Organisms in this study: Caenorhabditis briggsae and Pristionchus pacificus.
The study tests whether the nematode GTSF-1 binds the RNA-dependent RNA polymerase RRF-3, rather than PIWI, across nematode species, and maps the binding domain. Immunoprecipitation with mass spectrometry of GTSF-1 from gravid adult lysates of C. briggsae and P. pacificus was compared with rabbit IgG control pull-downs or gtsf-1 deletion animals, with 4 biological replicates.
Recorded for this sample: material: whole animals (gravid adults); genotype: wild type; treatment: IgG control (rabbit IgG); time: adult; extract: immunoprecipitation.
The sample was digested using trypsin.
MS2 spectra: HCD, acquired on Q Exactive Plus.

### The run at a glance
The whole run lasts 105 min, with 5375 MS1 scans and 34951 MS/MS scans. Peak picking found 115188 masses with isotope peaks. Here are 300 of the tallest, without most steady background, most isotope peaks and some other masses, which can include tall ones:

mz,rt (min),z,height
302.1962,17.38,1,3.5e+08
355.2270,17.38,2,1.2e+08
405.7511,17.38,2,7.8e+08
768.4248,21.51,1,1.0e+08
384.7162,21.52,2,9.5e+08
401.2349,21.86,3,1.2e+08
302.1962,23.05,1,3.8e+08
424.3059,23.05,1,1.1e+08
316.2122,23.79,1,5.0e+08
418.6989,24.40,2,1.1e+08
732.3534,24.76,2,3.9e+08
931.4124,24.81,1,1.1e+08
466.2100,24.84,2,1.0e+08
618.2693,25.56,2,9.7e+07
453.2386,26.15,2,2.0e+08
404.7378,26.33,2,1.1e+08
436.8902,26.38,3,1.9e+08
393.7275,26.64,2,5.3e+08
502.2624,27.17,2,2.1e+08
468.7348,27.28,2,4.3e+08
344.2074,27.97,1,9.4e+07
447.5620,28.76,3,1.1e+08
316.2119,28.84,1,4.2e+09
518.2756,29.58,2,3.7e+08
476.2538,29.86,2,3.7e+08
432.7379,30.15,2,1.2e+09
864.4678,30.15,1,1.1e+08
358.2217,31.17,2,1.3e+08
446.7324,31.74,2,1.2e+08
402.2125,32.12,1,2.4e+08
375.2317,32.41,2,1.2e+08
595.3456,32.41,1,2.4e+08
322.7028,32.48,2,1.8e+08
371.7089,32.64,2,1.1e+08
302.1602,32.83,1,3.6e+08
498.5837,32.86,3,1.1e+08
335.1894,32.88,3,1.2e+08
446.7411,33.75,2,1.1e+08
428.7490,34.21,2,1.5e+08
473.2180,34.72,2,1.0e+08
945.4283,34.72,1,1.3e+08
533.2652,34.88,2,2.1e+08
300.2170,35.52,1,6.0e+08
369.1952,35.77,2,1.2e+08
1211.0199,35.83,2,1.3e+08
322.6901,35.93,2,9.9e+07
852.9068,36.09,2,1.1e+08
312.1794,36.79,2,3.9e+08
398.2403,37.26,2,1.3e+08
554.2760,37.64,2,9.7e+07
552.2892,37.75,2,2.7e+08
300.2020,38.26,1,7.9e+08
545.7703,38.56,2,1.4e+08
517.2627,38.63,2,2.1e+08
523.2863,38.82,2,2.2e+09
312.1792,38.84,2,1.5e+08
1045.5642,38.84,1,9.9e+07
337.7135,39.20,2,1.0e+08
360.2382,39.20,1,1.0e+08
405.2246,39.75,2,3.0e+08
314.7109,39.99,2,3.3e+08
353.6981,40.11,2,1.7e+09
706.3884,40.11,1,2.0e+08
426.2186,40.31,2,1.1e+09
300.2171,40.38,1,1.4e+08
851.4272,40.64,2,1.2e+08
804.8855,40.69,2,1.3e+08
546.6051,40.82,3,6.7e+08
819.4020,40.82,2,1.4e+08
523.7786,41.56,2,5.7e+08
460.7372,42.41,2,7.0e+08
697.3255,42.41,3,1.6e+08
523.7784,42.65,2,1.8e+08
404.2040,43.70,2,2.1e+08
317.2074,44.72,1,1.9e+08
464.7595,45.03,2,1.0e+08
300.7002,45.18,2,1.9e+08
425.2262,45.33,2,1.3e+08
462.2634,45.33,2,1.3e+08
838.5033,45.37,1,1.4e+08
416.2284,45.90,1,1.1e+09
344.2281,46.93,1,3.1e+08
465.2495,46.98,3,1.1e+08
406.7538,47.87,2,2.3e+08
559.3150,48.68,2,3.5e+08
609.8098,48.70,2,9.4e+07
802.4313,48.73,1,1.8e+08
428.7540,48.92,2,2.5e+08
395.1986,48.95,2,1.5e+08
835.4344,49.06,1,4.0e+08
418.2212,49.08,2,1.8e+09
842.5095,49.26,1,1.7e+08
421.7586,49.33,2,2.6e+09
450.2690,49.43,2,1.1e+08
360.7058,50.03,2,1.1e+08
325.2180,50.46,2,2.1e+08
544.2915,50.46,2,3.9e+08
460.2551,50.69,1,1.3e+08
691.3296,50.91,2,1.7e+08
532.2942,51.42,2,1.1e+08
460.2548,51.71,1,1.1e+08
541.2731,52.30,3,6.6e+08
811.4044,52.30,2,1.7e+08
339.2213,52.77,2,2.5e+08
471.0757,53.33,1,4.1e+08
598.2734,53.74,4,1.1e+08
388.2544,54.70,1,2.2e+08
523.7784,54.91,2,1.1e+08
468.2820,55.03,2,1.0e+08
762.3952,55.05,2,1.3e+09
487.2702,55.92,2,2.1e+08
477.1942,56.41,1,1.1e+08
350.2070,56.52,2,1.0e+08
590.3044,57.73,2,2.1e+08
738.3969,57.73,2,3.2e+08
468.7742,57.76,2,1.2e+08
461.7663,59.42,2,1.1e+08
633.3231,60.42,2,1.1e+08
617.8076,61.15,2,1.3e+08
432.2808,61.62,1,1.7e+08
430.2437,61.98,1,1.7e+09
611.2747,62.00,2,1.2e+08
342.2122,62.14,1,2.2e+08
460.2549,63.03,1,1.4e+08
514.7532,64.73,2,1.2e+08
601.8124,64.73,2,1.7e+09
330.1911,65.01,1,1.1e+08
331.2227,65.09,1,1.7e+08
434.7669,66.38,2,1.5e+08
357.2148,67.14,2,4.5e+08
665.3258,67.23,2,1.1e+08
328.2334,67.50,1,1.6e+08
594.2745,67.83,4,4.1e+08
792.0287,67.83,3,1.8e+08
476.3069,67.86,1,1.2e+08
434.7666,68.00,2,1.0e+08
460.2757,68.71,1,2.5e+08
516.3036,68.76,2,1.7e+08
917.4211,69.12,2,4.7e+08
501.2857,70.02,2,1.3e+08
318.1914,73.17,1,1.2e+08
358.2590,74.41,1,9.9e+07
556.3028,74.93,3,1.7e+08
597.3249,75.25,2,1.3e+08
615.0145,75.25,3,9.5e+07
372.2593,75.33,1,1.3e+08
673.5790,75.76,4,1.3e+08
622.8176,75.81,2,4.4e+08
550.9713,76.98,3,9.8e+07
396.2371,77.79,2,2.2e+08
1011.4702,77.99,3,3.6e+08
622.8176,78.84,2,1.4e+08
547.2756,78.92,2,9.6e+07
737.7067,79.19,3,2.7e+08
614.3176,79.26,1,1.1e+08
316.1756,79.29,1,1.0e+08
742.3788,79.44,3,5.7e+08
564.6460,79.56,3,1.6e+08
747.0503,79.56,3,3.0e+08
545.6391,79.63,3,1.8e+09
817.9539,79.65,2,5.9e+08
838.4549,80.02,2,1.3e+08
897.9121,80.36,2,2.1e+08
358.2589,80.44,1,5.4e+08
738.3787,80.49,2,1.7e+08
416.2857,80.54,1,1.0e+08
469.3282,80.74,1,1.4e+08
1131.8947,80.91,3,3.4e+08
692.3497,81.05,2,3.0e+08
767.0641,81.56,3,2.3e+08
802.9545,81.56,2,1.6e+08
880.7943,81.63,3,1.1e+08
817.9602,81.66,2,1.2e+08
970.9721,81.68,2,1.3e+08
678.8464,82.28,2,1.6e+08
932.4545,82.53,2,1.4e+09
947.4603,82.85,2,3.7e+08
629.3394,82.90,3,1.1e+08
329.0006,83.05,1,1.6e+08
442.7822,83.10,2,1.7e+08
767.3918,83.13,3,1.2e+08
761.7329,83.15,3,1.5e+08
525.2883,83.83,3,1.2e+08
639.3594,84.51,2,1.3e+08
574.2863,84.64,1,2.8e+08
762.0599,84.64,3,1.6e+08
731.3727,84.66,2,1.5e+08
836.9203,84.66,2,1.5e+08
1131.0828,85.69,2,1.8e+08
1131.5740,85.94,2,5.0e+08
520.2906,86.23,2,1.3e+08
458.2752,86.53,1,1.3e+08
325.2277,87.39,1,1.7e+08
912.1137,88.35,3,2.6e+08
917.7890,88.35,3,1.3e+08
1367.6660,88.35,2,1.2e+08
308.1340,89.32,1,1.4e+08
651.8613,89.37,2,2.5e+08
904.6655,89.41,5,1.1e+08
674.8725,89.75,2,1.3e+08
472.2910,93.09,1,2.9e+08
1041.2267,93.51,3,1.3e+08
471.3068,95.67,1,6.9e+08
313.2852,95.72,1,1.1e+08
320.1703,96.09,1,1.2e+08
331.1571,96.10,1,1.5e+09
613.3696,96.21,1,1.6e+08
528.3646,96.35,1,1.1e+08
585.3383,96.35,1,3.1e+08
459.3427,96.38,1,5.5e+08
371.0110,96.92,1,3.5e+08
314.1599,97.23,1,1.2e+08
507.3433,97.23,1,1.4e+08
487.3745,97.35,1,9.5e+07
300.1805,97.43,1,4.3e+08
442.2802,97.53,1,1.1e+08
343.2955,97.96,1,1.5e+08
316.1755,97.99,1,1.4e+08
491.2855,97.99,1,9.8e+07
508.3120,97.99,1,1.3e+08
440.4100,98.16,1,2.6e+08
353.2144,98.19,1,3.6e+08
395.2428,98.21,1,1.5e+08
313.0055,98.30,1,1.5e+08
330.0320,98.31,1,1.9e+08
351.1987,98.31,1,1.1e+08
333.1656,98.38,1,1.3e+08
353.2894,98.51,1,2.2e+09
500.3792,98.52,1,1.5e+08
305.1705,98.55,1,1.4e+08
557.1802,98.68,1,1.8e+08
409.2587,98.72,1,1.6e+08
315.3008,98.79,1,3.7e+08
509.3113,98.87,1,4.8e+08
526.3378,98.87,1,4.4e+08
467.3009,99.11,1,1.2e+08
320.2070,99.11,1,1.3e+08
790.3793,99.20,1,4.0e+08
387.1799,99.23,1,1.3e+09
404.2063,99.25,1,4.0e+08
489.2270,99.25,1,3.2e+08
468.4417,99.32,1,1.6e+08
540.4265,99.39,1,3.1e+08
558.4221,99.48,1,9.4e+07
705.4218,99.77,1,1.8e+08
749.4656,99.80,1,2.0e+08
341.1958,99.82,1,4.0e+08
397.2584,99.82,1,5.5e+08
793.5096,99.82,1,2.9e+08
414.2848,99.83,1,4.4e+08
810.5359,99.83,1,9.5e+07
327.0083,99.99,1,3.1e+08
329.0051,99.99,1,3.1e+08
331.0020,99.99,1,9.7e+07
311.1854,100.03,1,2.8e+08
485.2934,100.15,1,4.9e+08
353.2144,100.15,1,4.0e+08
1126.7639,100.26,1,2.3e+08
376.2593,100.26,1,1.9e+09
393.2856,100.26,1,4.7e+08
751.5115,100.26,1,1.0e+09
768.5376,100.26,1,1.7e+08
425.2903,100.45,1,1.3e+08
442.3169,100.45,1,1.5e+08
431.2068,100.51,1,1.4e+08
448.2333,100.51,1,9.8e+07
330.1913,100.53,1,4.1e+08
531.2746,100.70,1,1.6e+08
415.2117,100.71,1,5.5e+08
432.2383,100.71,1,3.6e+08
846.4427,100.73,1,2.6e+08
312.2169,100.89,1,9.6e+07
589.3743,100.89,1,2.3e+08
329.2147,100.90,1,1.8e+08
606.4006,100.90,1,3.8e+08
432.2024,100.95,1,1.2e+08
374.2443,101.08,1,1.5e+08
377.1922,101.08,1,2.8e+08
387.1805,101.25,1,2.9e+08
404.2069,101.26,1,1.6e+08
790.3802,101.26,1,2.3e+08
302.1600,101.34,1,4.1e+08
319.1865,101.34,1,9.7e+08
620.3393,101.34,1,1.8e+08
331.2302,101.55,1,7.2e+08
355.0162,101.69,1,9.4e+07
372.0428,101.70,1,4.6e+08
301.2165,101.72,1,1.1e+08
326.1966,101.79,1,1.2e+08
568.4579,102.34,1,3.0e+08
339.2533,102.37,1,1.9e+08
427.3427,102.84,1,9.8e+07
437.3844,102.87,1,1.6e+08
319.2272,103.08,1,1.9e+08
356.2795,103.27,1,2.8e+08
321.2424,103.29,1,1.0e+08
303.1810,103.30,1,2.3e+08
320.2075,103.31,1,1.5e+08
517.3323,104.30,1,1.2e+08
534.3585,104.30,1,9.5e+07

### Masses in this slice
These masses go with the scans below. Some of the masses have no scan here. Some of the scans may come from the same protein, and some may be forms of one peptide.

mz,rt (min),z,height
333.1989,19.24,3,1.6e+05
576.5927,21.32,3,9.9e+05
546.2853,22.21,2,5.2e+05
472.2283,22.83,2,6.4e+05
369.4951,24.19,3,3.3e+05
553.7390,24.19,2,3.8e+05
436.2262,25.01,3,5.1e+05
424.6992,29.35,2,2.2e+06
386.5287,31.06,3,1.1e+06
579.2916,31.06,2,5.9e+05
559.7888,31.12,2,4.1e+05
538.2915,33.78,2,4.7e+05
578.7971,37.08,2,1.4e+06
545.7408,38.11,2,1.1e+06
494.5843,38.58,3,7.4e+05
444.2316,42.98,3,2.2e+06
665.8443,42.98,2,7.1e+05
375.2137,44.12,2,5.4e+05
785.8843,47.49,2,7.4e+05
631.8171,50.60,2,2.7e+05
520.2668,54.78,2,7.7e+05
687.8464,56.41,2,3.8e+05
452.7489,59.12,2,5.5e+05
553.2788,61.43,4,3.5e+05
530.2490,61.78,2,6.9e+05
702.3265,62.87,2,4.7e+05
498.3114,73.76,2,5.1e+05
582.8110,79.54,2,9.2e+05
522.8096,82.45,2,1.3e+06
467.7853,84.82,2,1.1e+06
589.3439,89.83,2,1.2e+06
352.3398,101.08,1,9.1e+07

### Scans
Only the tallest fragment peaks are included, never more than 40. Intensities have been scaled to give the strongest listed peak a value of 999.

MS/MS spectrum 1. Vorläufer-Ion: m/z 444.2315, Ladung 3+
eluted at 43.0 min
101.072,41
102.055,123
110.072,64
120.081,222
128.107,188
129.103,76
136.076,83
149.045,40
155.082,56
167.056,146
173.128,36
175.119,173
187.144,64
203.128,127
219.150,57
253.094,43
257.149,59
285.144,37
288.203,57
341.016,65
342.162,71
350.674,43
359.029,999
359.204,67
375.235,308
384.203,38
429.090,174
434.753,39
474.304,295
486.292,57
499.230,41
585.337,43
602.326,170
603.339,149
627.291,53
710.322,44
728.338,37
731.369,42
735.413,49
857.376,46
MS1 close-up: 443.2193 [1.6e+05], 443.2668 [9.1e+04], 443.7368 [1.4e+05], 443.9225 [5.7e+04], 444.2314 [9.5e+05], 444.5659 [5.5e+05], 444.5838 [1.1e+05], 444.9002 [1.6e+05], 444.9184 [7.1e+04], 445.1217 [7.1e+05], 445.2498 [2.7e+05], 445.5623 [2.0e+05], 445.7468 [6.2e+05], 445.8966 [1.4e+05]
Proposed sequence: FVHDQTEVSIR
Confidence: 99%
Interpreted peaks: 101.072 is immonium Q | 102.055 is immonium E | 110.072 is immonium H | 120.081 is immonium F | 175.119 is y1 | 219.150 is a2 | 288.203 is y2 | 375.235 is y3 | 384.203 is b3 | 474.304 is y4 | 499.230 is b4 | 585.337 is y5-H2O | 627.291 is b5 | 710.322 is b6-H2O | 728.338 is b6 | 857.376 is b7

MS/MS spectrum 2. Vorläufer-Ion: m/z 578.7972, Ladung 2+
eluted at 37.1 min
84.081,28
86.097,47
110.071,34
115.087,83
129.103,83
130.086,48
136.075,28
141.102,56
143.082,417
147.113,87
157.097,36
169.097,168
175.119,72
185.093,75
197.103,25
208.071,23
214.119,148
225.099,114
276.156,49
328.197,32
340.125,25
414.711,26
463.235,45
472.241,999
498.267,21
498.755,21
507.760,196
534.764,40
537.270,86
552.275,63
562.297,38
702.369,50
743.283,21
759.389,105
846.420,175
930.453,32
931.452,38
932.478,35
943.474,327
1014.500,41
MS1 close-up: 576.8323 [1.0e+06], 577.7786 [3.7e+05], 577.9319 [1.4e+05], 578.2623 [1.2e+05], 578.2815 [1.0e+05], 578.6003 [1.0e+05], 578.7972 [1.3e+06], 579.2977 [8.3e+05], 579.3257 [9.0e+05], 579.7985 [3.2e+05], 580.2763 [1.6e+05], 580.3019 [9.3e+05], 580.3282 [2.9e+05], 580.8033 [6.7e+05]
Proposed sequence: AAAPSGPSLEEK
Confidence: 99%
Interpreted peaks: 84.081 is immonium K-NH3 | 86.097 is immonium L/I | 115.087 is a2 | 129.103 is y1-H2O | 130.086 is y1-NH3 | 141.102 is internal-AP-CO | 143.082 is b2 | 147.113 is y1 | 157.097 is internal-PS-CO | 169.097 is internal-AP | 185.093 is internal-PS | 214.119 is b3 | 276.156 is y2 | 414.711 is y8-H2O^2 | 463.235 is y9-H2O^2 | 472.241 is y9^2 | 498.755 is y10-H2O^2 | 507.760 is y10^2 | 534.764 is y11-NH3^2 | 552.275 is b7 | 702.369 is y6 | 759.389 is y7 | 846.420 is y8 | 943.474 is y9

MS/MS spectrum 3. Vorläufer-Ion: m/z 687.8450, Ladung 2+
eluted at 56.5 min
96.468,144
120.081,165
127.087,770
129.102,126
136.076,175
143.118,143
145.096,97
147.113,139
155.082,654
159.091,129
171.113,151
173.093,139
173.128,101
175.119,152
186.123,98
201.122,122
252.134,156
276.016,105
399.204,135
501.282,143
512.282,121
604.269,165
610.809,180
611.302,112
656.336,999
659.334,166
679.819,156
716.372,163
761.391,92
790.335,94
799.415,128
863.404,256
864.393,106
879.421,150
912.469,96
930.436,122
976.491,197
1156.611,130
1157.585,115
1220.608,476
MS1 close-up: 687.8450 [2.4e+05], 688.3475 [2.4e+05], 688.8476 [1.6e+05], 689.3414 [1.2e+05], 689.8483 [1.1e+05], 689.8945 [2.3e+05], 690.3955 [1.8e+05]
Proposed sequence: GPPFIM(+15.99)TNPQTR
Confidence: 99%
Interpreted peaks: 120.081 is immonium F | 127.087 is a2 | 155.082 is b2 | 175.119 is y1 | 252.134 is b3 | 399.204 is b4 | 501.282 is y4 | 512.282 is b5 | 610.809 is y10^2 | 716.372 is y6 | 863.404 is y7 | 976.491 is y8 | 1156.611 is y10-CH4SO | 1220.608 is y10

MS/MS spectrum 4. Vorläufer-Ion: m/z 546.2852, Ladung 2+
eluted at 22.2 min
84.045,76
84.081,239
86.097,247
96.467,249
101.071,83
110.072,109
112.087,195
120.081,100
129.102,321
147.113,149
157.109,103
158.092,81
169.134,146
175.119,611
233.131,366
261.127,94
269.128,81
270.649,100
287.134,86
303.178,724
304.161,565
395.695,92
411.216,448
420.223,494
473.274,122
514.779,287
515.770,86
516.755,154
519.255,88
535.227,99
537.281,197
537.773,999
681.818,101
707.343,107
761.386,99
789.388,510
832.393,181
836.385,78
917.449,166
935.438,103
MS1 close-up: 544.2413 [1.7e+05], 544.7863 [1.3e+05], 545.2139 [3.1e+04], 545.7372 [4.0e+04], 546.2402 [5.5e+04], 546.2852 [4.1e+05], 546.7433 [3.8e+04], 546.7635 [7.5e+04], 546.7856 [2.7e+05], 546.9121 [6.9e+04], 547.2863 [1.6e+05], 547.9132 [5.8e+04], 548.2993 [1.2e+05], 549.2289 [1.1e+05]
Proposed sequence: RVEQFEQR
Confidence: 70%
Close rivals: anything else - 30%
Interpreted peaks: 84.045 is immonium E-H2O | 101.071 is immonium Q | 112.087 is immonium R-NH3 | 120.081 is immonium F | 157.109 is y1-H2O | 158.092 is y1-NH3 | 175.119 is y1 | 303.178 is y2 | 537.281 is p-H2O^2 | 537.773 is p-NH3^2 | 707.343 is y5 | 789.388 is b6 | 836.385 is y6 | 917.449 is b7

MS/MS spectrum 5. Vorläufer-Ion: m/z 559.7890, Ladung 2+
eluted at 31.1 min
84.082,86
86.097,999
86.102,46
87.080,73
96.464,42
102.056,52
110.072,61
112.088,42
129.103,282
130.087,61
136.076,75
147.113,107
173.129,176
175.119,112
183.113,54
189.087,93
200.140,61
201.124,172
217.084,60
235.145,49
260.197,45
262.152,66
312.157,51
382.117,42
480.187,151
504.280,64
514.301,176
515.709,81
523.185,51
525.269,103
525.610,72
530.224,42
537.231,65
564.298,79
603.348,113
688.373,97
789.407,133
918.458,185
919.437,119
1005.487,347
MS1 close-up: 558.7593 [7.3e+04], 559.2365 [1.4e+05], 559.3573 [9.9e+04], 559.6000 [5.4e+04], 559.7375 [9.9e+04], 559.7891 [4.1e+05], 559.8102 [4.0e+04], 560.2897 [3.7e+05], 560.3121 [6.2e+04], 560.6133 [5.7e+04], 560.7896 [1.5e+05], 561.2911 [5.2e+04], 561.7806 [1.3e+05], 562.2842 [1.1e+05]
Proposed sequence: ISETNENALK
Confidence: 99%
Interpreted peaks: 84.082 is immonium K-NH3 | 86.097 is immonium L/I | 102.056 is immonium E | 129.103 is y1-H2O | 130.087 is y1-NH3 | 147.113 is y1 | 173.129 is a2 | 183.113 is b2-H2O | 189.087 is internal-SE-CO | 201.124 is b2 | 217.084 is internal-SE | 260.197 is y2 | 312.157 is b3-H2O | 688.373 is y6 | 789.407 is y7 | 918.458 is y8 | 1005.487 is y9

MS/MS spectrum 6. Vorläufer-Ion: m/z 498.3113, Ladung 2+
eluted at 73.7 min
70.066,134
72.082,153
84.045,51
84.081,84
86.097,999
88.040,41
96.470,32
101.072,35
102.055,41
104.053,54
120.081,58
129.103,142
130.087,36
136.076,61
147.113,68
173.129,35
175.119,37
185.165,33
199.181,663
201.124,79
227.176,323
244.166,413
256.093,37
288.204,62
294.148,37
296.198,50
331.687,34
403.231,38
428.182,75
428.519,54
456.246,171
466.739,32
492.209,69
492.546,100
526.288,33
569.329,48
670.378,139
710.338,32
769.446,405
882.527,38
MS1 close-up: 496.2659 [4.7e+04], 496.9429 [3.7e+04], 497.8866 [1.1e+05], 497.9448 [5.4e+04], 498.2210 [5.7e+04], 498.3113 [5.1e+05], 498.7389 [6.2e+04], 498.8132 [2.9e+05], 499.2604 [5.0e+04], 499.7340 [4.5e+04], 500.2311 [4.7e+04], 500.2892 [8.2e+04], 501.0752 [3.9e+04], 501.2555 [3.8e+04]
Proposed sequence: IIVTLPDPK
Confidence: 99%
Interpreted peaks: 70.066 is immonium P | 72.082 is immonium V | 84.081 is immonium K-NH3 | 86.097 is immonium L/I | 88.040 is immonium D | 129.103 is y1-H2O | 130.087 is y1-NH3 | 147.113 is y1 | 173.129 is internal-VT-CO | 199.181 is a2 | 201.124 is internal-VT | 227.176 is b2 | 244.166 is y2 | 456.246 is y4 | 569.329 is y5 | 670.378 is y6 | 769.446 is y7 | 882.527 is y8

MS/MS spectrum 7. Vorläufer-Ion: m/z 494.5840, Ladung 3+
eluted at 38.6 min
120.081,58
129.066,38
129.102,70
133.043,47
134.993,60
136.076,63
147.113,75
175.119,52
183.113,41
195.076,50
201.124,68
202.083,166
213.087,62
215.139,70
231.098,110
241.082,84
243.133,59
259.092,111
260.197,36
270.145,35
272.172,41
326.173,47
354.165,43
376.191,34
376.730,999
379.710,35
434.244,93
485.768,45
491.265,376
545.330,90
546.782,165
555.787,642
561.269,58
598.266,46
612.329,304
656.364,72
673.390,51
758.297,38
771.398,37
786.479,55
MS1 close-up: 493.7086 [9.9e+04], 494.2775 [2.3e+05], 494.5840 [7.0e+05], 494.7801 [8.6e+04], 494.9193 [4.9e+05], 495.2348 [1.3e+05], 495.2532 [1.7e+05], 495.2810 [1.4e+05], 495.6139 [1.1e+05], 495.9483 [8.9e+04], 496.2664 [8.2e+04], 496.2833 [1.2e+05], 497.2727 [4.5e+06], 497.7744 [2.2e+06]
Proposed sequence: EEIENDPNIRPR
Confidence: 99%
Interpreted peaks: 175.119 is y1 | 213.087 is internal-DP | 215.139 is internal-EI-CO | 231.098 is a2 | 241.082 is b2-H2O | 243.133 is internal-EI | 259.092 is b2 | 272.172 is y2 | 354.165 is b3-H2O | 376.730 is y6^2 | 434.244 is y7^2 | 491.265 is y8^2 | 546.782 is y9-H2O^2 | 555.787 is y9^2 | 612.329 is y10^2

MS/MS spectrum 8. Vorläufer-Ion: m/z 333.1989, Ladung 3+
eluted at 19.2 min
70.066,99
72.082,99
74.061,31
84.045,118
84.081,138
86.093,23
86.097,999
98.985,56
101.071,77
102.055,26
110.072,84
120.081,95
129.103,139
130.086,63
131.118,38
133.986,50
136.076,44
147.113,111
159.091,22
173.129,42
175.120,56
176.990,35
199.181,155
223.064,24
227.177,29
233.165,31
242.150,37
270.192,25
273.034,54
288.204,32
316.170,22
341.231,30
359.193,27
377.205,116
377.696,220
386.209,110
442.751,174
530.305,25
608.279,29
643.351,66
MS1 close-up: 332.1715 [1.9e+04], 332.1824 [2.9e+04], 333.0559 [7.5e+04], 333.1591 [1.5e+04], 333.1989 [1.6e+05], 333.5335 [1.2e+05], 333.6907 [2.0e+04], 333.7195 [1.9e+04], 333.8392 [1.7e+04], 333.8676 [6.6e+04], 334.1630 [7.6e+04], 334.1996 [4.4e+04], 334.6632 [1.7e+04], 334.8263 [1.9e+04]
Proposed sequence: LLQQRPDK
Confidence: 99%
Interpreted peaks: 70.066 is immonium P | 74.061 is y1^2 | 84.045 is immonium Q-NH3 | 84.081 is immonium K-NH3 | 86.097 is immonium L/I | 101.071 is immonium Q | 129.103 is y1-H2O | 130.086 is y1-NH3 | 147.113 is y1 | 199.181 is a2 | 227.177 is b2 | 242.150 is internal-LQ | 359.193 is y3 | 377.205 is y6-H2O^2 | 377.696 is y6-NH3^2 | 386.209 is y6^2 | 442.751 is y7^2 | 643.351 is y5

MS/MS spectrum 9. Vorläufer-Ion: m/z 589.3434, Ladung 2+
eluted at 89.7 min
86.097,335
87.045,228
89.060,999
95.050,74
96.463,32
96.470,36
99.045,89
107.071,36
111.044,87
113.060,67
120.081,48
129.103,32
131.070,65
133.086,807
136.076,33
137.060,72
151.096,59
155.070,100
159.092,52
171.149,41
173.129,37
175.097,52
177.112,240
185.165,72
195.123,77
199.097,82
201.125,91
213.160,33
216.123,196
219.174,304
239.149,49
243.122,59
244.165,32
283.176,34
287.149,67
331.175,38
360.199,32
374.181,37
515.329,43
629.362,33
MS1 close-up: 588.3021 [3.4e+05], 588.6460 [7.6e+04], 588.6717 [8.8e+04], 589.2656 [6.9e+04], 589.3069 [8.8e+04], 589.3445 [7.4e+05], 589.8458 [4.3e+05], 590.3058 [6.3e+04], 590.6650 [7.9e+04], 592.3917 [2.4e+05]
Proposed sequence: none found

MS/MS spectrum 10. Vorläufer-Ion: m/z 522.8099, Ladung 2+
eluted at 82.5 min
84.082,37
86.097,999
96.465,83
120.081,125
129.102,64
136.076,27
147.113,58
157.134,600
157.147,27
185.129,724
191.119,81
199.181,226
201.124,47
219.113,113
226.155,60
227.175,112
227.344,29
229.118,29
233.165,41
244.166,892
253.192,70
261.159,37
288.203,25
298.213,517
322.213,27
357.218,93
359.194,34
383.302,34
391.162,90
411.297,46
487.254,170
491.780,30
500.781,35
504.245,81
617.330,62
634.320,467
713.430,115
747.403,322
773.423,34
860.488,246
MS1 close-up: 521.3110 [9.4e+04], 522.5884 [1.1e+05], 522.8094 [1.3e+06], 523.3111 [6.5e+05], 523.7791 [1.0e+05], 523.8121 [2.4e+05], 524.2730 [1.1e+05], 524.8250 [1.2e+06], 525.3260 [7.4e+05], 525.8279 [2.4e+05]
Proposed sequence: ALLLFGADPK
Confidence: 99%
Interpreted peaks: 84.082 is immonium K-NH3 | 86.097 is immonium L/I | 120.081 is immonium F | 129.102 is y1-H2O | 147.113 is y1 | 157.134 is a2 | 185.129 is b2 | 199.181 is internal-LL-CO | 226.155 is y2-H2O | 227.175 is internal-LL | 233.165 is internal-LF-CO | 244.166 is y2 | 261.159 is internal-LF | 298.213 is b3 | 359.194 is y3 | 383.302 is a4 | 391.162 is internal-FGAD | 411.297 is b4 | 487.254 is y5 | 634.320 is y6 | 747.403 is y7 | 860.488 is y8

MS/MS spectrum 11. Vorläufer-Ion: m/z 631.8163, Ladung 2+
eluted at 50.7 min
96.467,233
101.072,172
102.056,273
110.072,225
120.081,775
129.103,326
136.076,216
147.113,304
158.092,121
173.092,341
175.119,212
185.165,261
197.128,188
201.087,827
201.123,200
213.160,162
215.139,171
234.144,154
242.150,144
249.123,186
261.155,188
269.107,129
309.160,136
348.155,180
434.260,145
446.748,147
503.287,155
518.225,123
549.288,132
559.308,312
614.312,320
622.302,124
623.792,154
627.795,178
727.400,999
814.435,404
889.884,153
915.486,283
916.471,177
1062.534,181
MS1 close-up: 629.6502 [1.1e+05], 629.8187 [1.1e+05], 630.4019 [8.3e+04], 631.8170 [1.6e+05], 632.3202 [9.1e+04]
Proposed sequence: AEFTSPAPVDTK
Confidence: 99%
Interpreted peaks: 102.056 is immonium E | 120.081 is immonium F | 129.103 is y1-H2O | 147.113 is y1 | 173.092 is a2 | 197.128 is internal-PV | 201.087 is b2 | 249.123 is internal-FT | 348.155 is b3 | 518.225 is b5-H2O | 559.308 is y5 | 727.400 is y7 | 814.435 is y8 | 915.486 is y9 | 1062.534 is y10

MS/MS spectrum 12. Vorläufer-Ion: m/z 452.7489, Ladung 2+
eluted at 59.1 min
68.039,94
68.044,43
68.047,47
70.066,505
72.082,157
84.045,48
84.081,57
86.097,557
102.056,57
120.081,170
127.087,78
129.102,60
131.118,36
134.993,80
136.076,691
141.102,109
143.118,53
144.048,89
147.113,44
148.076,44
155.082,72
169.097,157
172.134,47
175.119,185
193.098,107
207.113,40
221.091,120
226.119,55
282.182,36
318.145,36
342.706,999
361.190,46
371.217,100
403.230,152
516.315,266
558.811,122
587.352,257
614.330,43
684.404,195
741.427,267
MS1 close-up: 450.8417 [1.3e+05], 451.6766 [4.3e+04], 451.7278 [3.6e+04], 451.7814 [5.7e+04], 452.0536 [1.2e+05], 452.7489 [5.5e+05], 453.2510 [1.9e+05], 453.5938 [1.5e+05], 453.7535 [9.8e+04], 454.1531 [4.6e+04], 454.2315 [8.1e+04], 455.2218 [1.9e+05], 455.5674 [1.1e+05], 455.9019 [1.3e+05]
Proposed sequence: YGPALLDR
Confidence: 99%
Interpreted peaks: 70.066 is immonium P | 86.097 is immonium L/I | 127.087 is internal-GP-CO | 136.076 is immonium Y | 141.102 is internal-PA-CO | 155.082 is internal-GP | 169.097 is internal-PA | 175.119 is y1 | 193.098 is a2 | 221.091 is b2 | 226.119 is internal-GPA | 282.182 is internal-PAL | 318.145 is b3 | 342.706 is y6^2 | 371.217 is y7^2 | 403.230 is y3 | 516.315 is y4 | 587.352 is y5 | 684.404 is y6 | 741.427 is y7

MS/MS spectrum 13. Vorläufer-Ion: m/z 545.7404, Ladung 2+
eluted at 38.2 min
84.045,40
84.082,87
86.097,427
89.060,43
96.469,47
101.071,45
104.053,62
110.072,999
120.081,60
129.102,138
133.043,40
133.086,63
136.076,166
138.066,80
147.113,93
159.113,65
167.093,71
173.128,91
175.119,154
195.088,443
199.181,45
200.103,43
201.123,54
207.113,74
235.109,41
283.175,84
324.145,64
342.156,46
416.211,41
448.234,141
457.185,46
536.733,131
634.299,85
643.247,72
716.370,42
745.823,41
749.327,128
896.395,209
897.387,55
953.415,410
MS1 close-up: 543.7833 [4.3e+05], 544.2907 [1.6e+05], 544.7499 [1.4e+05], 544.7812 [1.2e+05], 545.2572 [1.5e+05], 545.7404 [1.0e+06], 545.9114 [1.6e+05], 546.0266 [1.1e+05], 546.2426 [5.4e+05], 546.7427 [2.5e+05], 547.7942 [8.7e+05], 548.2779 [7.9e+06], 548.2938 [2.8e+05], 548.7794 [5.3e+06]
Proposed sequence: HGFDADAMAR
Confidence: 99%
Interpreted peaks: 104.053 is immonium M | 110.072 is immonium H | 120.081 is immonium F | 167.093 is a2 | 175.119 is y1 | 195.088 is b2 | 324.145 is b3-H2O | 342.156 is b3 | 448.234 is y4 | 457.185 is b4 | 536.733 is p-H2O^2 | 634.299 is y6 | 643.247 is b6 | 749.327 is y7 | 896.395 is y8 | 953.415 is y9

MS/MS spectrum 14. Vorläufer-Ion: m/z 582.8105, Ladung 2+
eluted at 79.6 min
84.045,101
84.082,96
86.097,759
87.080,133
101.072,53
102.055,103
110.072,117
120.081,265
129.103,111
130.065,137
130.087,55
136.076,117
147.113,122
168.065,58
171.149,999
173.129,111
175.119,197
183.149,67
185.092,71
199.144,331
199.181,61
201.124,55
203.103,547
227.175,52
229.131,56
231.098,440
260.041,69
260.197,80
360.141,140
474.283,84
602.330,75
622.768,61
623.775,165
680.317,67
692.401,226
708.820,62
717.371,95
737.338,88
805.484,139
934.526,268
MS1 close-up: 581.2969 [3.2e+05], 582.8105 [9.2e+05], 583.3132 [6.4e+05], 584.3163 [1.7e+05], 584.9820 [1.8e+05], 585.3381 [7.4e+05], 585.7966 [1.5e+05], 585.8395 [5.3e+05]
Proposed sequence: TEELGEFVLK
Confidence: 99%
Interpreted peaks: 84.045 is immonium E-H2O | 84.082 is immonium K-NH3 | 86.097 is immonium L/I | 102.055 is immonium E | 120.081 is immonium F | 129.103 is y1-H2O | 130.087 is y1-NH3 | 147.113 is y1 | 203.103 is a2 | 231.098 is b2 | 260.197 is y2 | 360.141 is b3 | 692.401 is y6 | 805.484 is y7 | 934.526 is y8

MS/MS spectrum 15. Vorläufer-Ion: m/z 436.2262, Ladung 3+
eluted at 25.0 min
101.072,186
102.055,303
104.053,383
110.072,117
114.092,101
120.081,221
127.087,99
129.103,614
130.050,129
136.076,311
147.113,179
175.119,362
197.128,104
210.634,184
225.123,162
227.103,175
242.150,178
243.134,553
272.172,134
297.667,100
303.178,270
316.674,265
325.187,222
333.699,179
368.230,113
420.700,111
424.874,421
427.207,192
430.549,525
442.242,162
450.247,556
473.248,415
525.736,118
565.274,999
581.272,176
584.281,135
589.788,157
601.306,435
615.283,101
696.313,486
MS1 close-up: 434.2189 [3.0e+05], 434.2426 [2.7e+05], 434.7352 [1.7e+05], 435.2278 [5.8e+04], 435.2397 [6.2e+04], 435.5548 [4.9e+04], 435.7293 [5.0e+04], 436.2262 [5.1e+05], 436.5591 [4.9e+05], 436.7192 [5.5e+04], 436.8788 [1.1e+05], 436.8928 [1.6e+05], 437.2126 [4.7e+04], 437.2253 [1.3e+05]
Proposed sequence: KKPEQMDFQR
Confidence: 99%
Interpreted peaks: 101.072 is immonium Q | 102.055 is immonium E | 104.053 is immonium M | 120.081 is immonium F | 129.103 is b2^2 | 175.119 is y1 | 227.103 is internal-PE | 242.150 is b4^2 | 297.667 is b5-NH3^2 | 303.178 is y2 | 420.700 is b7-NH3^2 | 430.549 is p-NH3^3 | 450.247 is y3 | 525.736 is y8^2 | 565.274 is y4 | 581.272 is y9-NH3^2 | 589.788 is y9^2 | 696.313 is y5

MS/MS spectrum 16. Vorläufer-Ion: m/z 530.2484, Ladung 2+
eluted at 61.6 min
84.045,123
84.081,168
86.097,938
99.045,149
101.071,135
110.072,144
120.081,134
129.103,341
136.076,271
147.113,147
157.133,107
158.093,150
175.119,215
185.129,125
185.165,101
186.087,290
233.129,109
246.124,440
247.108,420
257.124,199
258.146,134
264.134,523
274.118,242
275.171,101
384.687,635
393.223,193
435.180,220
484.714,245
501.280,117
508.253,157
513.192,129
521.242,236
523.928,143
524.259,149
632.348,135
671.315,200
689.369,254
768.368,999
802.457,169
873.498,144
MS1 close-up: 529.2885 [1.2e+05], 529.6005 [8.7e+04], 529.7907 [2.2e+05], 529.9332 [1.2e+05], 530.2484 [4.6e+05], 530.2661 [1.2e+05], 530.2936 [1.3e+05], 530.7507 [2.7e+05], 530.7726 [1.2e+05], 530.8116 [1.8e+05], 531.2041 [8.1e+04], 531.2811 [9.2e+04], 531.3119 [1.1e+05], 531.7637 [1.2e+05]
Proposed sequence: QYPYDFAR
Confidence: 95%
Interpreted peaks: 84.045 is immonium Q-NH3 | 101.071 is a1 | 120.081 is immonium F | 136.076 is immonium Y | 158.093 is y1-NH3 | 175.119 is y1 | 264.134 is a2 | 274.118 is b2-H2O | 384.687 is y6^2 | 393.223 is y3 | 508.253 is y4 | 521.242 is p-H2O^2 | 671.315 is y5 | 768.368 is y6

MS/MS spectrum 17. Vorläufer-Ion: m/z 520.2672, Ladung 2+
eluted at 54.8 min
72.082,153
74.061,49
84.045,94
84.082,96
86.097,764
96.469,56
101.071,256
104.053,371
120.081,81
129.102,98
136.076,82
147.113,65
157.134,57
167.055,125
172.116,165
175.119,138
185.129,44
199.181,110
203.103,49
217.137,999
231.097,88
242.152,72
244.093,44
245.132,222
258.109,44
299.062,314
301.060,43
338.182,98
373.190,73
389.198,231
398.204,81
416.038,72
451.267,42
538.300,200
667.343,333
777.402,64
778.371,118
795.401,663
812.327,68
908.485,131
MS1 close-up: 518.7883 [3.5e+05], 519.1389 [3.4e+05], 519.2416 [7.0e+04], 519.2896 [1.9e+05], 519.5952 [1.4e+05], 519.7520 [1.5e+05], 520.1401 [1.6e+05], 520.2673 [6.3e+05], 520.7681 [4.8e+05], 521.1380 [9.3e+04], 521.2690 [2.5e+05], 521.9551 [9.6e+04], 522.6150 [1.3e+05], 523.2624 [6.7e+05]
Proposed sequence: MLQESLYR
Confidence: 99%
Interpreted peaks: 84.045 is immonium E-H2O | 86.097 is immonium L/I | 101.071 is immonium Q | 104.053 is immonium M | 136.076 is immonium Y | 175.119 is y1 | 217.137 is a2 | 242.152 is internal-LQ | 245.132 is b2 | 258.109 is internal-QE | 338.182 is y2 | 373.190 is b3 | 389.198 is y6-H2O^2 | 398.204 is y6^2 | 451.267 is y3 | 538.300 is y4 | 667.343 is y5 | 778.371 is y6-NH3 | 795.401 is y6 | 908.485 is y7

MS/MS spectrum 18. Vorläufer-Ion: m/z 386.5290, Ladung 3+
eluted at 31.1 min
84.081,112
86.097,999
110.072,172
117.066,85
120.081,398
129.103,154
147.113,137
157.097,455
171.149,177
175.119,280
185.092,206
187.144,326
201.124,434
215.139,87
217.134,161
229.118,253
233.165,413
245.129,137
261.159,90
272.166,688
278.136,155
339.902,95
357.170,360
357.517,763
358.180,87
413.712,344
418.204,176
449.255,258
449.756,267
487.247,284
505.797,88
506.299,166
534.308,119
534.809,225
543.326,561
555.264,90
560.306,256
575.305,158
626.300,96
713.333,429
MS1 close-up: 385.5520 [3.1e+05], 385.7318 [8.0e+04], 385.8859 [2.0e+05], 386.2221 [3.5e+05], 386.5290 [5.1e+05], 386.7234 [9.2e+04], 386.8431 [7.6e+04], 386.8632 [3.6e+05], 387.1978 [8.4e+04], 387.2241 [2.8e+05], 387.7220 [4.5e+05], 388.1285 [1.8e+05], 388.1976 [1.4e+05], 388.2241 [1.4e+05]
Proposed sequence: SPFISAHNER
Confidence: 99%
Interpreted peaks: 86.097 is immonium L/I | 110.072 is immonium H | 120.081 is immonium F | 157.097 is a2 | 175.119 is y1 | 185.092 is b2 | 201.124 is internal-IS | 217.134 is internal-PF-CO | 233.165 is internal-FI-CO | 245.129 is internal-PF | 261.159 is internal-FI | 278.136 is y4^2 | 357.170 is y6^2 | 357.517 is y9^3 | 413.712 is y7^2 | 418.204 is y3 | 487.247 is y8^2 | 555.264 is y4 | 626.300 is y5 | 713.333 is y6

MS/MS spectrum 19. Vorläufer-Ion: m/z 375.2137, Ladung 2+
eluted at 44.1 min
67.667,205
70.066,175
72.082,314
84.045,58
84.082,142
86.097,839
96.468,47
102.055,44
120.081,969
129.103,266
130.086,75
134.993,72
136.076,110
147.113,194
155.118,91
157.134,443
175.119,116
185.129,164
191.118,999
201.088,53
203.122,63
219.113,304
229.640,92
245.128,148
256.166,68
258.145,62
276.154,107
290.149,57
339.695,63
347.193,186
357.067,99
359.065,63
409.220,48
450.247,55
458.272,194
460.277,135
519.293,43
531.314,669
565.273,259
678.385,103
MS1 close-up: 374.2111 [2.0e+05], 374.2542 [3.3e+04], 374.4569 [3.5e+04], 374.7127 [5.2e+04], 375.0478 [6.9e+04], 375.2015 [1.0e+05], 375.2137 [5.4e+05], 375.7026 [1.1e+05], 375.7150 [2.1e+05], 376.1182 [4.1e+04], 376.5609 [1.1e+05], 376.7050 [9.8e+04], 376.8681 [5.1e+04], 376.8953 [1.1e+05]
Proposed sequence: AFALAEK
Confidence: 99%
Interpreted peaks: 84.045 is immonium E-H2O | 84.082 is immonium K-NH3 | 86.097 is immonium L/I | 102.055 is immonium E | 120.081 is immonium F | 129.103 is y1-H2O | 130.086 is y1-NH3 | 147.113 is y1 | 157.134 is internal-AL-CO | 185.129 is internal-AL | 191.118 is a2 | 201.088 is internal-AE | 219.113 is b2 | 256.166 is internal-ALA | 258.145 is y2-H2O | 276.154 is y2 | 290.149 is b3 | 339.695 is y6^2 | 347.193 is y3 | 460.277 is y4 | 531.314 is y5 | 678.385 is y6

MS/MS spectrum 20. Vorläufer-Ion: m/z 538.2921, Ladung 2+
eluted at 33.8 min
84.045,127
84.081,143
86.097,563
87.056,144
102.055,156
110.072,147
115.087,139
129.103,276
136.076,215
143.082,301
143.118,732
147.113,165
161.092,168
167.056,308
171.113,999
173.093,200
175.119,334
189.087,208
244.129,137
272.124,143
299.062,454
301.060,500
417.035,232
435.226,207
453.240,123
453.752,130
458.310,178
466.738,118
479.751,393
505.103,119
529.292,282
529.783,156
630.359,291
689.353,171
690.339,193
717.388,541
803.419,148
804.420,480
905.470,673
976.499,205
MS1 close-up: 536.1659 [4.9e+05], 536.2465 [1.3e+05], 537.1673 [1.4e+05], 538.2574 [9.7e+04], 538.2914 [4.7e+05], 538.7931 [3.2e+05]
Proposed sequence: VATSSGDAIVR
Confidence: 99%
Interpreted peaks: 86.097 is immonium L/I | 143.118 is a2 | 161.092 is internal-TS-CO | 171.113 is b2 | 173.093 is internal-AT | 175.119 is y1 | 189.087 is internal-TS | 453.240 is y9^2 | 458.310 is y4 | 479.751 is y10-H2O^2 | 529.292 is p-H2O^2 | 529.783 is p-NH3^2 | 630.359 is y6 | 717.388 is y7 | 804.420 is y8 | 905.470 is y9 | 976.499 is y10

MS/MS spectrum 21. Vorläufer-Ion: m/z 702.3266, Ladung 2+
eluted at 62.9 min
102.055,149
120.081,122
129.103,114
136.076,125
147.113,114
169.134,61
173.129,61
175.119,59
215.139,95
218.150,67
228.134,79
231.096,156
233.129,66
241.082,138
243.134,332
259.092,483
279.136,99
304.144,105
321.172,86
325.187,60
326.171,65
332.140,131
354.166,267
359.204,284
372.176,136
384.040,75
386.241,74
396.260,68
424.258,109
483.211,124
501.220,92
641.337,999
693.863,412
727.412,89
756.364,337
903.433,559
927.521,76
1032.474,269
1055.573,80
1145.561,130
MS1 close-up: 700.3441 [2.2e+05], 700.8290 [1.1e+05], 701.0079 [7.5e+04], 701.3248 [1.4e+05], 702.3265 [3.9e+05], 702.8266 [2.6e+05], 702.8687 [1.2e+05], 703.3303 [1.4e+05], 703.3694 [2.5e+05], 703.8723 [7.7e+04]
Proposed sequence: EELEFDPNAPSR
Confidence: 99%
Interpreted peaks: 102.055 is a1 | 120.081 is immonium F | 175.119 is y1 | 215.139 is internal-EL-CO | 231.096 is a2 | 241.082 is b2-H2O | 243.134 is internal-EL | 259.092 is b2 | 321.172 is y6^2 | 354.166 is b3-H2O | 359.204 is y3 | 372.176 is b3 | 483.211 is b4-H2O | 501.220 is b4 | 641.337 is y6 | 756.364 is y7 | 903.433 is y8 | 1032.474 is y9 | 1145.561 is y10

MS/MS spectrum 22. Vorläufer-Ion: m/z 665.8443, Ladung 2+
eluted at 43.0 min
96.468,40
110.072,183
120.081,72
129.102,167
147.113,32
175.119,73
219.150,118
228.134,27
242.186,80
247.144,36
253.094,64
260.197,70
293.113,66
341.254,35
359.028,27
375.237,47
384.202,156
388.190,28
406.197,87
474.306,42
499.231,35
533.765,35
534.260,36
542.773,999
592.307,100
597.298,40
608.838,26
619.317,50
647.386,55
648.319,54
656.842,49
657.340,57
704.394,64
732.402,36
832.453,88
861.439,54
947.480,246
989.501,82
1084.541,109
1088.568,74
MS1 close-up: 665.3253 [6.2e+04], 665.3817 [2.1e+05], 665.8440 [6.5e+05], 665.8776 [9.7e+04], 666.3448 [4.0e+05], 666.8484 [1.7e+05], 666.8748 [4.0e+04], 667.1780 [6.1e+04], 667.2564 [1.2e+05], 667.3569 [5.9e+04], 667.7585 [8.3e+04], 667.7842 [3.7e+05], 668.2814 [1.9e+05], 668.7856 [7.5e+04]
Same neutral mass as scan 1, in a different charge state and at about the same time. The peaks in common include that scan's b3, b4, y1, y3 and y4.
Proposed sequence: FVHDQTEVSIR
Confidence: 99%
Interpreted peaks: 110.072 is immonium H | 120.081 is immonium F | 175.119 is y1 | 219.150 is a2 | 247.144 is b2 | 253.094 is internal-HD | 375.237 is y3 | 384.202 is b3 | 474.306 is y4 | 499.231 is b4 | 533.765 is y9-H2O^2 | 534.260 is y9-NH3^2 | 542.773 is y9^2 | 592.307 is y10^2 | 656.842 is p-H2O^2 | 657.340 is p-H2O^2 M+1 | 704.394 is y6 | 832.453 is y7 | 947.480 is y8 | 1084.541 is y9

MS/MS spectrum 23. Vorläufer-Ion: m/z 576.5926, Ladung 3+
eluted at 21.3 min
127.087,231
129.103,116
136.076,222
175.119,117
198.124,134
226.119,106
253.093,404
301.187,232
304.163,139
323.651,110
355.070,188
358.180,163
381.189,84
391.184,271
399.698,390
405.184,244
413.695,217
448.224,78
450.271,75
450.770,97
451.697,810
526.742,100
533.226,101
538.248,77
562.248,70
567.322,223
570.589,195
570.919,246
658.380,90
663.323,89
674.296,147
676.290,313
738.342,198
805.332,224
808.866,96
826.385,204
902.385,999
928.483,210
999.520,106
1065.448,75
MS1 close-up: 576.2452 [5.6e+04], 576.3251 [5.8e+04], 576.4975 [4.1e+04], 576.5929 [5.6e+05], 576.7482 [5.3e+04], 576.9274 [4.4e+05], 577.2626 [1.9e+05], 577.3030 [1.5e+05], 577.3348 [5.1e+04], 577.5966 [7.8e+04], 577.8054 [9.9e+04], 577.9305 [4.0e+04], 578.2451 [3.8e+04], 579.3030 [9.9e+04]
Proposed sequence: DHKPGQYPENEEER
Confidence: 99%
Interpreted peaks: 136.076 is immonium Y | 175.119 is y1 | 253.093 is b2 | 304.163 is y2 | 323.651 is b6-NH3^2 | 381.189 is b3 | 405.184 is b7-NH3^2 | 413.695 is b7^2 | 451.697 is y7^2 | 526.742 is b9^2 | 533.226 is y8^2 | 538.248 is y13^3 | 562.248 is y4 | 570.589 is p-H2O^3 | 570.919 is p-NH3^3 | 663.323 is b6 | 674.296 is y11^2 | 676.290 is y5 | 738.342 is y12^2 | 805.332 is y6 | 826.385 is b7 | 902.385 is y7 | 1065.448 is y8

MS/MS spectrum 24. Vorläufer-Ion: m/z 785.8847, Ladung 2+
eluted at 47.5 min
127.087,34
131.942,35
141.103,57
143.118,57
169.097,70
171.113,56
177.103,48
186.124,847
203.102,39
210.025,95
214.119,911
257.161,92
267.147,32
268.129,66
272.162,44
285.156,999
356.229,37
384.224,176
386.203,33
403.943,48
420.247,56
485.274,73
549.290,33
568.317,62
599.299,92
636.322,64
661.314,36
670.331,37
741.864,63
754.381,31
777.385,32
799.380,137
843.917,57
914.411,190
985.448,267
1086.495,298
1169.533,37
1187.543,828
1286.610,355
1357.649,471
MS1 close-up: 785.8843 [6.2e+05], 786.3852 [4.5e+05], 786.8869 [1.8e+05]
Proposed sequence: NVAVTTADYSETTAK
Confidence: 99%
Interpreted peaks: 143.118 is internal-VA-CO | 171.113 is internal-VA | 186.124 is a2 | 203.102 is internal-TT | 214.119 is b2 | 257.161 is a3 | 267.147 is b3-H2O | 268.129 is b3-NH3 | 272.162 is internal-AVT | 285.156 is b3 | 356.229 is a4 | 384.224 is b4 | 420.247 is y4 | 485.274 is b5 | 549.290 is y5 | 636.322 is y6 | 754.381 is b8-H2O | 799.380 is y7 | 914.411 is y8 | 985.448 is y9 | 1086.495 is y10 | 1169.533 is y11-H2O | 1187.543 is y11 | 1286.610 is y12 | 1357.649 is y13

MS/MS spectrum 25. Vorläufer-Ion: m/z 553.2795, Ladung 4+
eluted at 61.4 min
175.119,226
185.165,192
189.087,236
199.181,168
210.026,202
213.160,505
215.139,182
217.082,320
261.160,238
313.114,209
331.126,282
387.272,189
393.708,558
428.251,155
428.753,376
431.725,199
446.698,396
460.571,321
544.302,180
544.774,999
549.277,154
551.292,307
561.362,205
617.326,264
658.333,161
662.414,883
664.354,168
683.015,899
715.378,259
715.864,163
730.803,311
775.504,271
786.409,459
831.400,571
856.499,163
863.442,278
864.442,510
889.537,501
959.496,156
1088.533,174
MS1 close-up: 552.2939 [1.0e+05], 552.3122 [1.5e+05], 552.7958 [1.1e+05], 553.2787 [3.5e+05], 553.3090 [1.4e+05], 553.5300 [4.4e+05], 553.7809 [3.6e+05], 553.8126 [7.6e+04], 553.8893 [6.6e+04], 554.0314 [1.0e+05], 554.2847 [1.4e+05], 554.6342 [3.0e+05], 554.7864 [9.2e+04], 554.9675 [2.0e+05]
Proposed sequence: YGLRPEDYKPMDKDDIVR
Confidence: 90%
Interpreted peaks: 175.119 is y1 | 387.272 is y3 | 460.571 is y11^3 | 544.774 is y9^2 | 617.326 is y5 | 683.015 is y17^3 | 831.400 is b7 | 1088.533 is y9

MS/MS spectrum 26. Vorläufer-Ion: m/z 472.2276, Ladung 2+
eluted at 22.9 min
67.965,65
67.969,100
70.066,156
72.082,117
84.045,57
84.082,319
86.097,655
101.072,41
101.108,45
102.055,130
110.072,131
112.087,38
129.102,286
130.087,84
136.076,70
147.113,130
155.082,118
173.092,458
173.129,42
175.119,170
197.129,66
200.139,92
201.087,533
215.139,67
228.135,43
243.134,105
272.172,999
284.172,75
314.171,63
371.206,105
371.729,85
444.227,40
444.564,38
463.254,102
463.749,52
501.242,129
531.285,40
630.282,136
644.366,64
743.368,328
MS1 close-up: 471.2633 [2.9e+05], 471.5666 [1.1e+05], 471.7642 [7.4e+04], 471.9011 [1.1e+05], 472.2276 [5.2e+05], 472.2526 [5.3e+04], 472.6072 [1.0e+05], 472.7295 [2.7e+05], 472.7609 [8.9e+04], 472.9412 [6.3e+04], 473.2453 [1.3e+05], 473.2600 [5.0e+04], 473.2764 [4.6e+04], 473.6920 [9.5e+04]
Proposed sequence: AELENDPR
Confidence: 99%
Interpreted peaks: 70.066 is immonium P | 84.045 is immonium E-H2O | 86.097 is immonium L/I | 102.055 is immonium E | 112.087 is immonium R-NH3 | 173.092 is a2 | 175.119 is y1 | 201.087 is b2 | 215.139 is internal-EL-CO | 243.134 is internal-EL | 272.172 is y2 | 314.171 is b3 | 501.242 is y4 | 630.282 is y5 | 743.368 is y6

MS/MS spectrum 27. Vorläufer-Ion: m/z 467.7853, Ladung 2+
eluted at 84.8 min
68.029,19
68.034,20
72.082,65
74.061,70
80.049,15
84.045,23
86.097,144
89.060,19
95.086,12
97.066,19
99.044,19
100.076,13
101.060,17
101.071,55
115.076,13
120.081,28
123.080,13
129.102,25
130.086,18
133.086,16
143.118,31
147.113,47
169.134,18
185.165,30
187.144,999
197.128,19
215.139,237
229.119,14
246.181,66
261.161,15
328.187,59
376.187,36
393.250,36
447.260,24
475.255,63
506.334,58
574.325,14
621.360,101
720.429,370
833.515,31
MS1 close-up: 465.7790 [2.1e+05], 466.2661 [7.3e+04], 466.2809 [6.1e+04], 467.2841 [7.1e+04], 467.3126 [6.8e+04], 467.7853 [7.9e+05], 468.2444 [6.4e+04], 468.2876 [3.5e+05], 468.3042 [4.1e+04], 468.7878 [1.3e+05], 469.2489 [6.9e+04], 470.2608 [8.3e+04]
Proposed sequence: TLVDLFVK
Confidence: 99%
Interpreted peaks: 72.082 is immonium V | 74.061 is a1 | 86.097 is immonium L/I | 120.081 is immonium F | 129.102 is y1-H2O | 130.086 is y1-NH3 | 147.113 is y1 | 187.144 is a2 | 197.128 is b2-H2O | 215.139 is b2 | 229.119 is internal-DL | 246.181 is y2 | 261.161 is internal-LF | 328.187 is internal-LVD | 376.187 is internal-DLF | 393.250 is y3 | 475.255 is internal-VDLF | 506.334 is y4 | 621.360 is y5 | 720.429 is y6 | 833.515 is y7

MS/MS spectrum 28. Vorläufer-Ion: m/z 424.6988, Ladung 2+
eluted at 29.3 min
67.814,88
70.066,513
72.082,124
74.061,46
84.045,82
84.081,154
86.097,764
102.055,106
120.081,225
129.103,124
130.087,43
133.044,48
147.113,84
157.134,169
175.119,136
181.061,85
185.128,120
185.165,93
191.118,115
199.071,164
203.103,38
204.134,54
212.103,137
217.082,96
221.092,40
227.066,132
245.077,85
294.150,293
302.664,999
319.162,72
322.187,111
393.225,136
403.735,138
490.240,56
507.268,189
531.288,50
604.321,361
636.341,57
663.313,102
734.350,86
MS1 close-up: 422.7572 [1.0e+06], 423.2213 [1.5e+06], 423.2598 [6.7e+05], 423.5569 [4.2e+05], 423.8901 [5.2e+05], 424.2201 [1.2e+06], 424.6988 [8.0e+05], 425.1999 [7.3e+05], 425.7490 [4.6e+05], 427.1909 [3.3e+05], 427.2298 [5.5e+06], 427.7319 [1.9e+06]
Proposed sequence: EDPNAFR
Confidence: 90%
Interpreted peaks: 70.066 is immonium P | 84.045 is immonium E-H2O | 102.055 is a1 | 120.081 is immonium F | 175.119 is y1 | 212.103 is internal-PN | 217.082 is a2 | 227.066 is b2-H2O | 245.077 is b2 | 294.150 is y5-NH3^2 | 302.664 is y5^2 | 322.187 is y2 | 393.225 is y3 | 490.240 is y4-NH3 | 507.268 is y4 | 604.321 is y5

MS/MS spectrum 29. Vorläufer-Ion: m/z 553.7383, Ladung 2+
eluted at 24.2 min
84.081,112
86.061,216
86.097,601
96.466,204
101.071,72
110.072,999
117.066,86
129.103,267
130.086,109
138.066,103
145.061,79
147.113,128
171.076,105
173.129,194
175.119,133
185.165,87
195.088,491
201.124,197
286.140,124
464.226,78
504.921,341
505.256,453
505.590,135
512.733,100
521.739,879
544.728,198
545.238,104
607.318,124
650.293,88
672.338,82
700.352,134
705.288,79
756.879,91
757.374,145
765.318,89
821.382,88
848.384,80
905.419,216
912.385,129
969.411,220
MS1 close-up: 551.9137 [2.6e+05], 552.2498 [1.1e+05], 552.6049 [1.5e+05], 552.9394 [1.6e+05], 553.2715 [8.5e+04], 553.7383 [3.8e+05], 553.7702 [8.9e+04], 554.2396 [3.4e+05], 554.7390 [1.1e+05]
Relative to scan 13, this peptide measures about 16.00 Da heavier. Shared peaks include that scan's b2 and y1. Shifted by that mass: scan 13's y4 to 464.226, y6 to 650.293, y7 to 765.318, y8 to 912.385, y9 to 969.411.
Proposed sequence: HGFDADAM(+15.99)AR
Confidence: 99%
Interpreted peaks: 110.072 is immonium H | 175.119 is y1 | 195.088 is b2 | 464.226 is y4 | 521.739 is p-CH4SO^2 | 544.728 is p-H2O^2 | 650.293 is y6 | 765.318 is y7 | 912.385 is y8 | 969.411 is y9

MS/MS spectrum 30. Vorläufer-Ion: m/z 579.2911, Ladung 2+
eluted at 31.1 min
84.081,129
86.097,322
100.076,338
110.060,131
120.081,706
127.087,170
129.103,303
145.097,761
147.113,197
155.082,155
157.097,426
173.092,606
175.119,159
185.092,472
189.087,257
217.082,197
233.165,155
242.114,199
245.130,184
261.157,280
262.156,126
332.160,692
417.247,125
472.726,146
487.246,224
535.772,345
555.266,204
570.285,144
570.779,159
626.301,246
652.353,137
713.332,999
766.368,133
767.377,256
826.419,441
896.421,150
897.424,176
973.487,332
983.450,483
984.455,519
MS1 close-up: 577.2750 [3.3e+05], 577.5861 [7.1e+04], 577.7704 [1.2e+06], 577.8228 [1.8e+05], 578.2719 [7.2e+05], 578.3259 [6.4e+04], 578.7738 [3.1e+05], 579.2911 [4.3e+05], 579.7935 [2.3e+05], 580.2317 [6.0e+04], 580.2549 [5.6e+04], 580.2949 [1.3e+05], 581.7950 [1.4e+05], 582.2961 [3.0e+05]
Same neutral mass as scan 18, in a different charge state and at about the same time. Shared peaks include scan 18's b2, y1, y4, y5, y6 and y8^2.
Proposed sequence: SPFISAHNER
Confidence: 99%
Interpreted peaks: 86.097 is immonium L/I | 120.081 is immonium F | 157.097 is a2 | 175.119 is y1 | 185.092 is b2 | 245.130 is internal-PF | 332.160 is b3 | 487.246 is y8^2 | 535.772 is y9^2 | 555.266 is y4 | 570.285 is p-H2O^2 | 570.779 is p-NH3^2 | 626.301 is y5 | 713.332 is y6 | 826.419 is y7 | 973.487 is y8 | 983.450 is b9 | 984.455 is b9 M+1

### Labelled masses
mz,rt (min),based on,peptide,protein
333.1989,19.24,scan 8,LLQQRPDK,Mannosyl-oligosaccharide glucosidase (A0A2A6BW28)
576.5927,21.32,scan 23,DHKPGQYPENEEER,PHD finger motif containing protein (A0A2A6B884)
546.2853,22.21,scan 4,RVEQFEQR (uncertain),"Mannosyl-oligosaccharide glucosidase (A0A2A6BW28), if the peptide is right"
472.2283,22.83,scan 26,AELENDPR,phospholipase A2 (A0A2A6BJM1)
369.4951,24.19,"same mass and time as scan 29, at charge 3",HGFDADAM(+15.99)AR,Acyl-CoA-binding domain-containing protein 6 (A0A2A6CHU4)
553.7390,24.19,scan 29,HGFDADAM(+15.99)AR,Acyl-CoA-binding domain-containing protein 6 (A0A2A6CHU4)
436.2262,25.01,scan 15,KKPEQMDFQR,Acyl-CoA-binding domain-containing protein 6 (A0A2A6CHU4)
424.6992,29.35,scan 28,EDPNAFR,PHD finger motif containing protein (A0A2A6B884)
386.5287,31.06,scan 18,SPFISAHNER,phospholipase A2 (A0A2A6BJM1)
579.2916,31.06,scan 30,SPFISAHNER,phospholipase A2 (A0A2A6BJM1)
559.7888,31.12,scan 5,ISETNENALK,phospholipase A2 (A0A2A6BJM1)
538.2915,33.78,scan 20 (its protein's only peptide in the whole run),VATSSGDAIVR,WD40 domain-containing protein (A0A2A6CIK4) (rests on one peptide)
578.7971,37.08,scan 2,AAAPSGPSLEEK,Acyl-CoA-binding domain-containing protein 6 (A0A2A6CHU4)
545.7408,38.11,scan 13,HGFDADAMAR,Acyl-CoA-binding domain-containing protein 6 (A0A2A6CHU4)
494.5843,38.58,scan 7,EEIENDPNIRPR,phospholipase A2 (A0A2A6BJM1)
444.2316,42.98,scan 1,FVHDQTEVSIR,Acyl-CoA-binding domain-containing protein 6 (A0A2A6CHU4)
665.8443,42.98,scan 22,FVHDQTEVSIR,Acyl-CoA-binding domain-containing protein 6 (A0A2A6CHU4)
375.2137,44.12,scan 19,AFALAEK,Mannosyl-oligosaccharide glucosidase (A0A2A6BW28)
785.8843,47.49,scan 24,NVAVTTADYSETTAK,phospholipase A2 (A0A2A6BJM1)
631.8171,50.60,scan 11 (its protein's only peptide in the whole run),AEFTSPAPVDTK,DNA-directed RNA polymerase subunit (A0A2A6B3R6) (rests on one peptide)
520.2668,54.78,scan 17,MLQESLYR,Acyl-CoA-binding domain-containing protein 6 (A0A2A6CHU4)
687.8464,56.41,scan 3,GPPFIM(+15.99)TNPQTR,Acyl-CoA-binding domain-containing protein 6 (A0A2A6CHU4)
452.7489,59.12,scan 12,YGPALLDR,phospholipase A2 (A0A2A6BJM1)
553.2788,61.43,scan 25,YGLRPEDYKPMDKDDIVR,PHD finger motif containing protein (A0A2A6B884)
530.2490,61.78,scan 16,QYPYDFAR,PHD finger motif containing protein (A0A2A6B884)
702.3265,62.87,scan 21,EELEFDPNAPSR,phospholipase A2 (A0A2A6BJM1)
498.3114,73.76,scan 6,IIVTLPDPK,phospholipase A2 (A0A2A6BJM1)
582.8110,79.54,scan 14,TEELGEFVLK,Mannosyl-oligosaccharide glucosidase (A0A2A6BW28)
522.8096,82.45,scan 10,ALLLFGADPK,phospholipase A2 (A0A2A6BJM1)
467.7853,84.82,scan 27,TLVDLFVK,phospholipase A2 (A0A2A6BJM1)
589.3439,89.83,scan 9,not assigned,-
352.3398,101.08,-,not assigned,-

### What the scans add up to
- Scans 1, 2, 3, 13, 15, 17, 22 and 29: 6 peptides of Acyl-CoA-binding domain-containing protein 6 (WBGene00091280, A0A2A6CHU4, Pristionchus pacificus). These scans cover residues 220-231, 234-241, 341-371 and 433-444 of its 934 residues.
- Scans 5, 6, 7, 10, 12, 18, 21, 24, 26, 27 and 30: 10 peptides of phospholipase A2 (WBGene00095726, A0A2A6BJM1, Pristionchus pacificus). These scans cover residues 56-65, 100-108, 211-220, 311-320, 409-416, 499-513, 718-725, 784-791, 858-869 and 896-907 of its 1009 residues.
- Scans 8, 14 and 19: 3 peptides of Mannosyl-oligosaccharide glucosidase (WBGene00103275, A0A2A6BW28, Pristionchus pacificus). These scans cover residues 14-21, 219-228 and 335-341 of its 788 residues. Scan 4 may belong here too.
- Scans 16, 23, 25 and 28: 4 peptides of PHD finger motif containing protein (WBGene00112191, A0A2A6B884, Pristionchus pacificus). These scans cover residues 36-49, 56-73, 156-162 and 171-178 of its 1238 residues.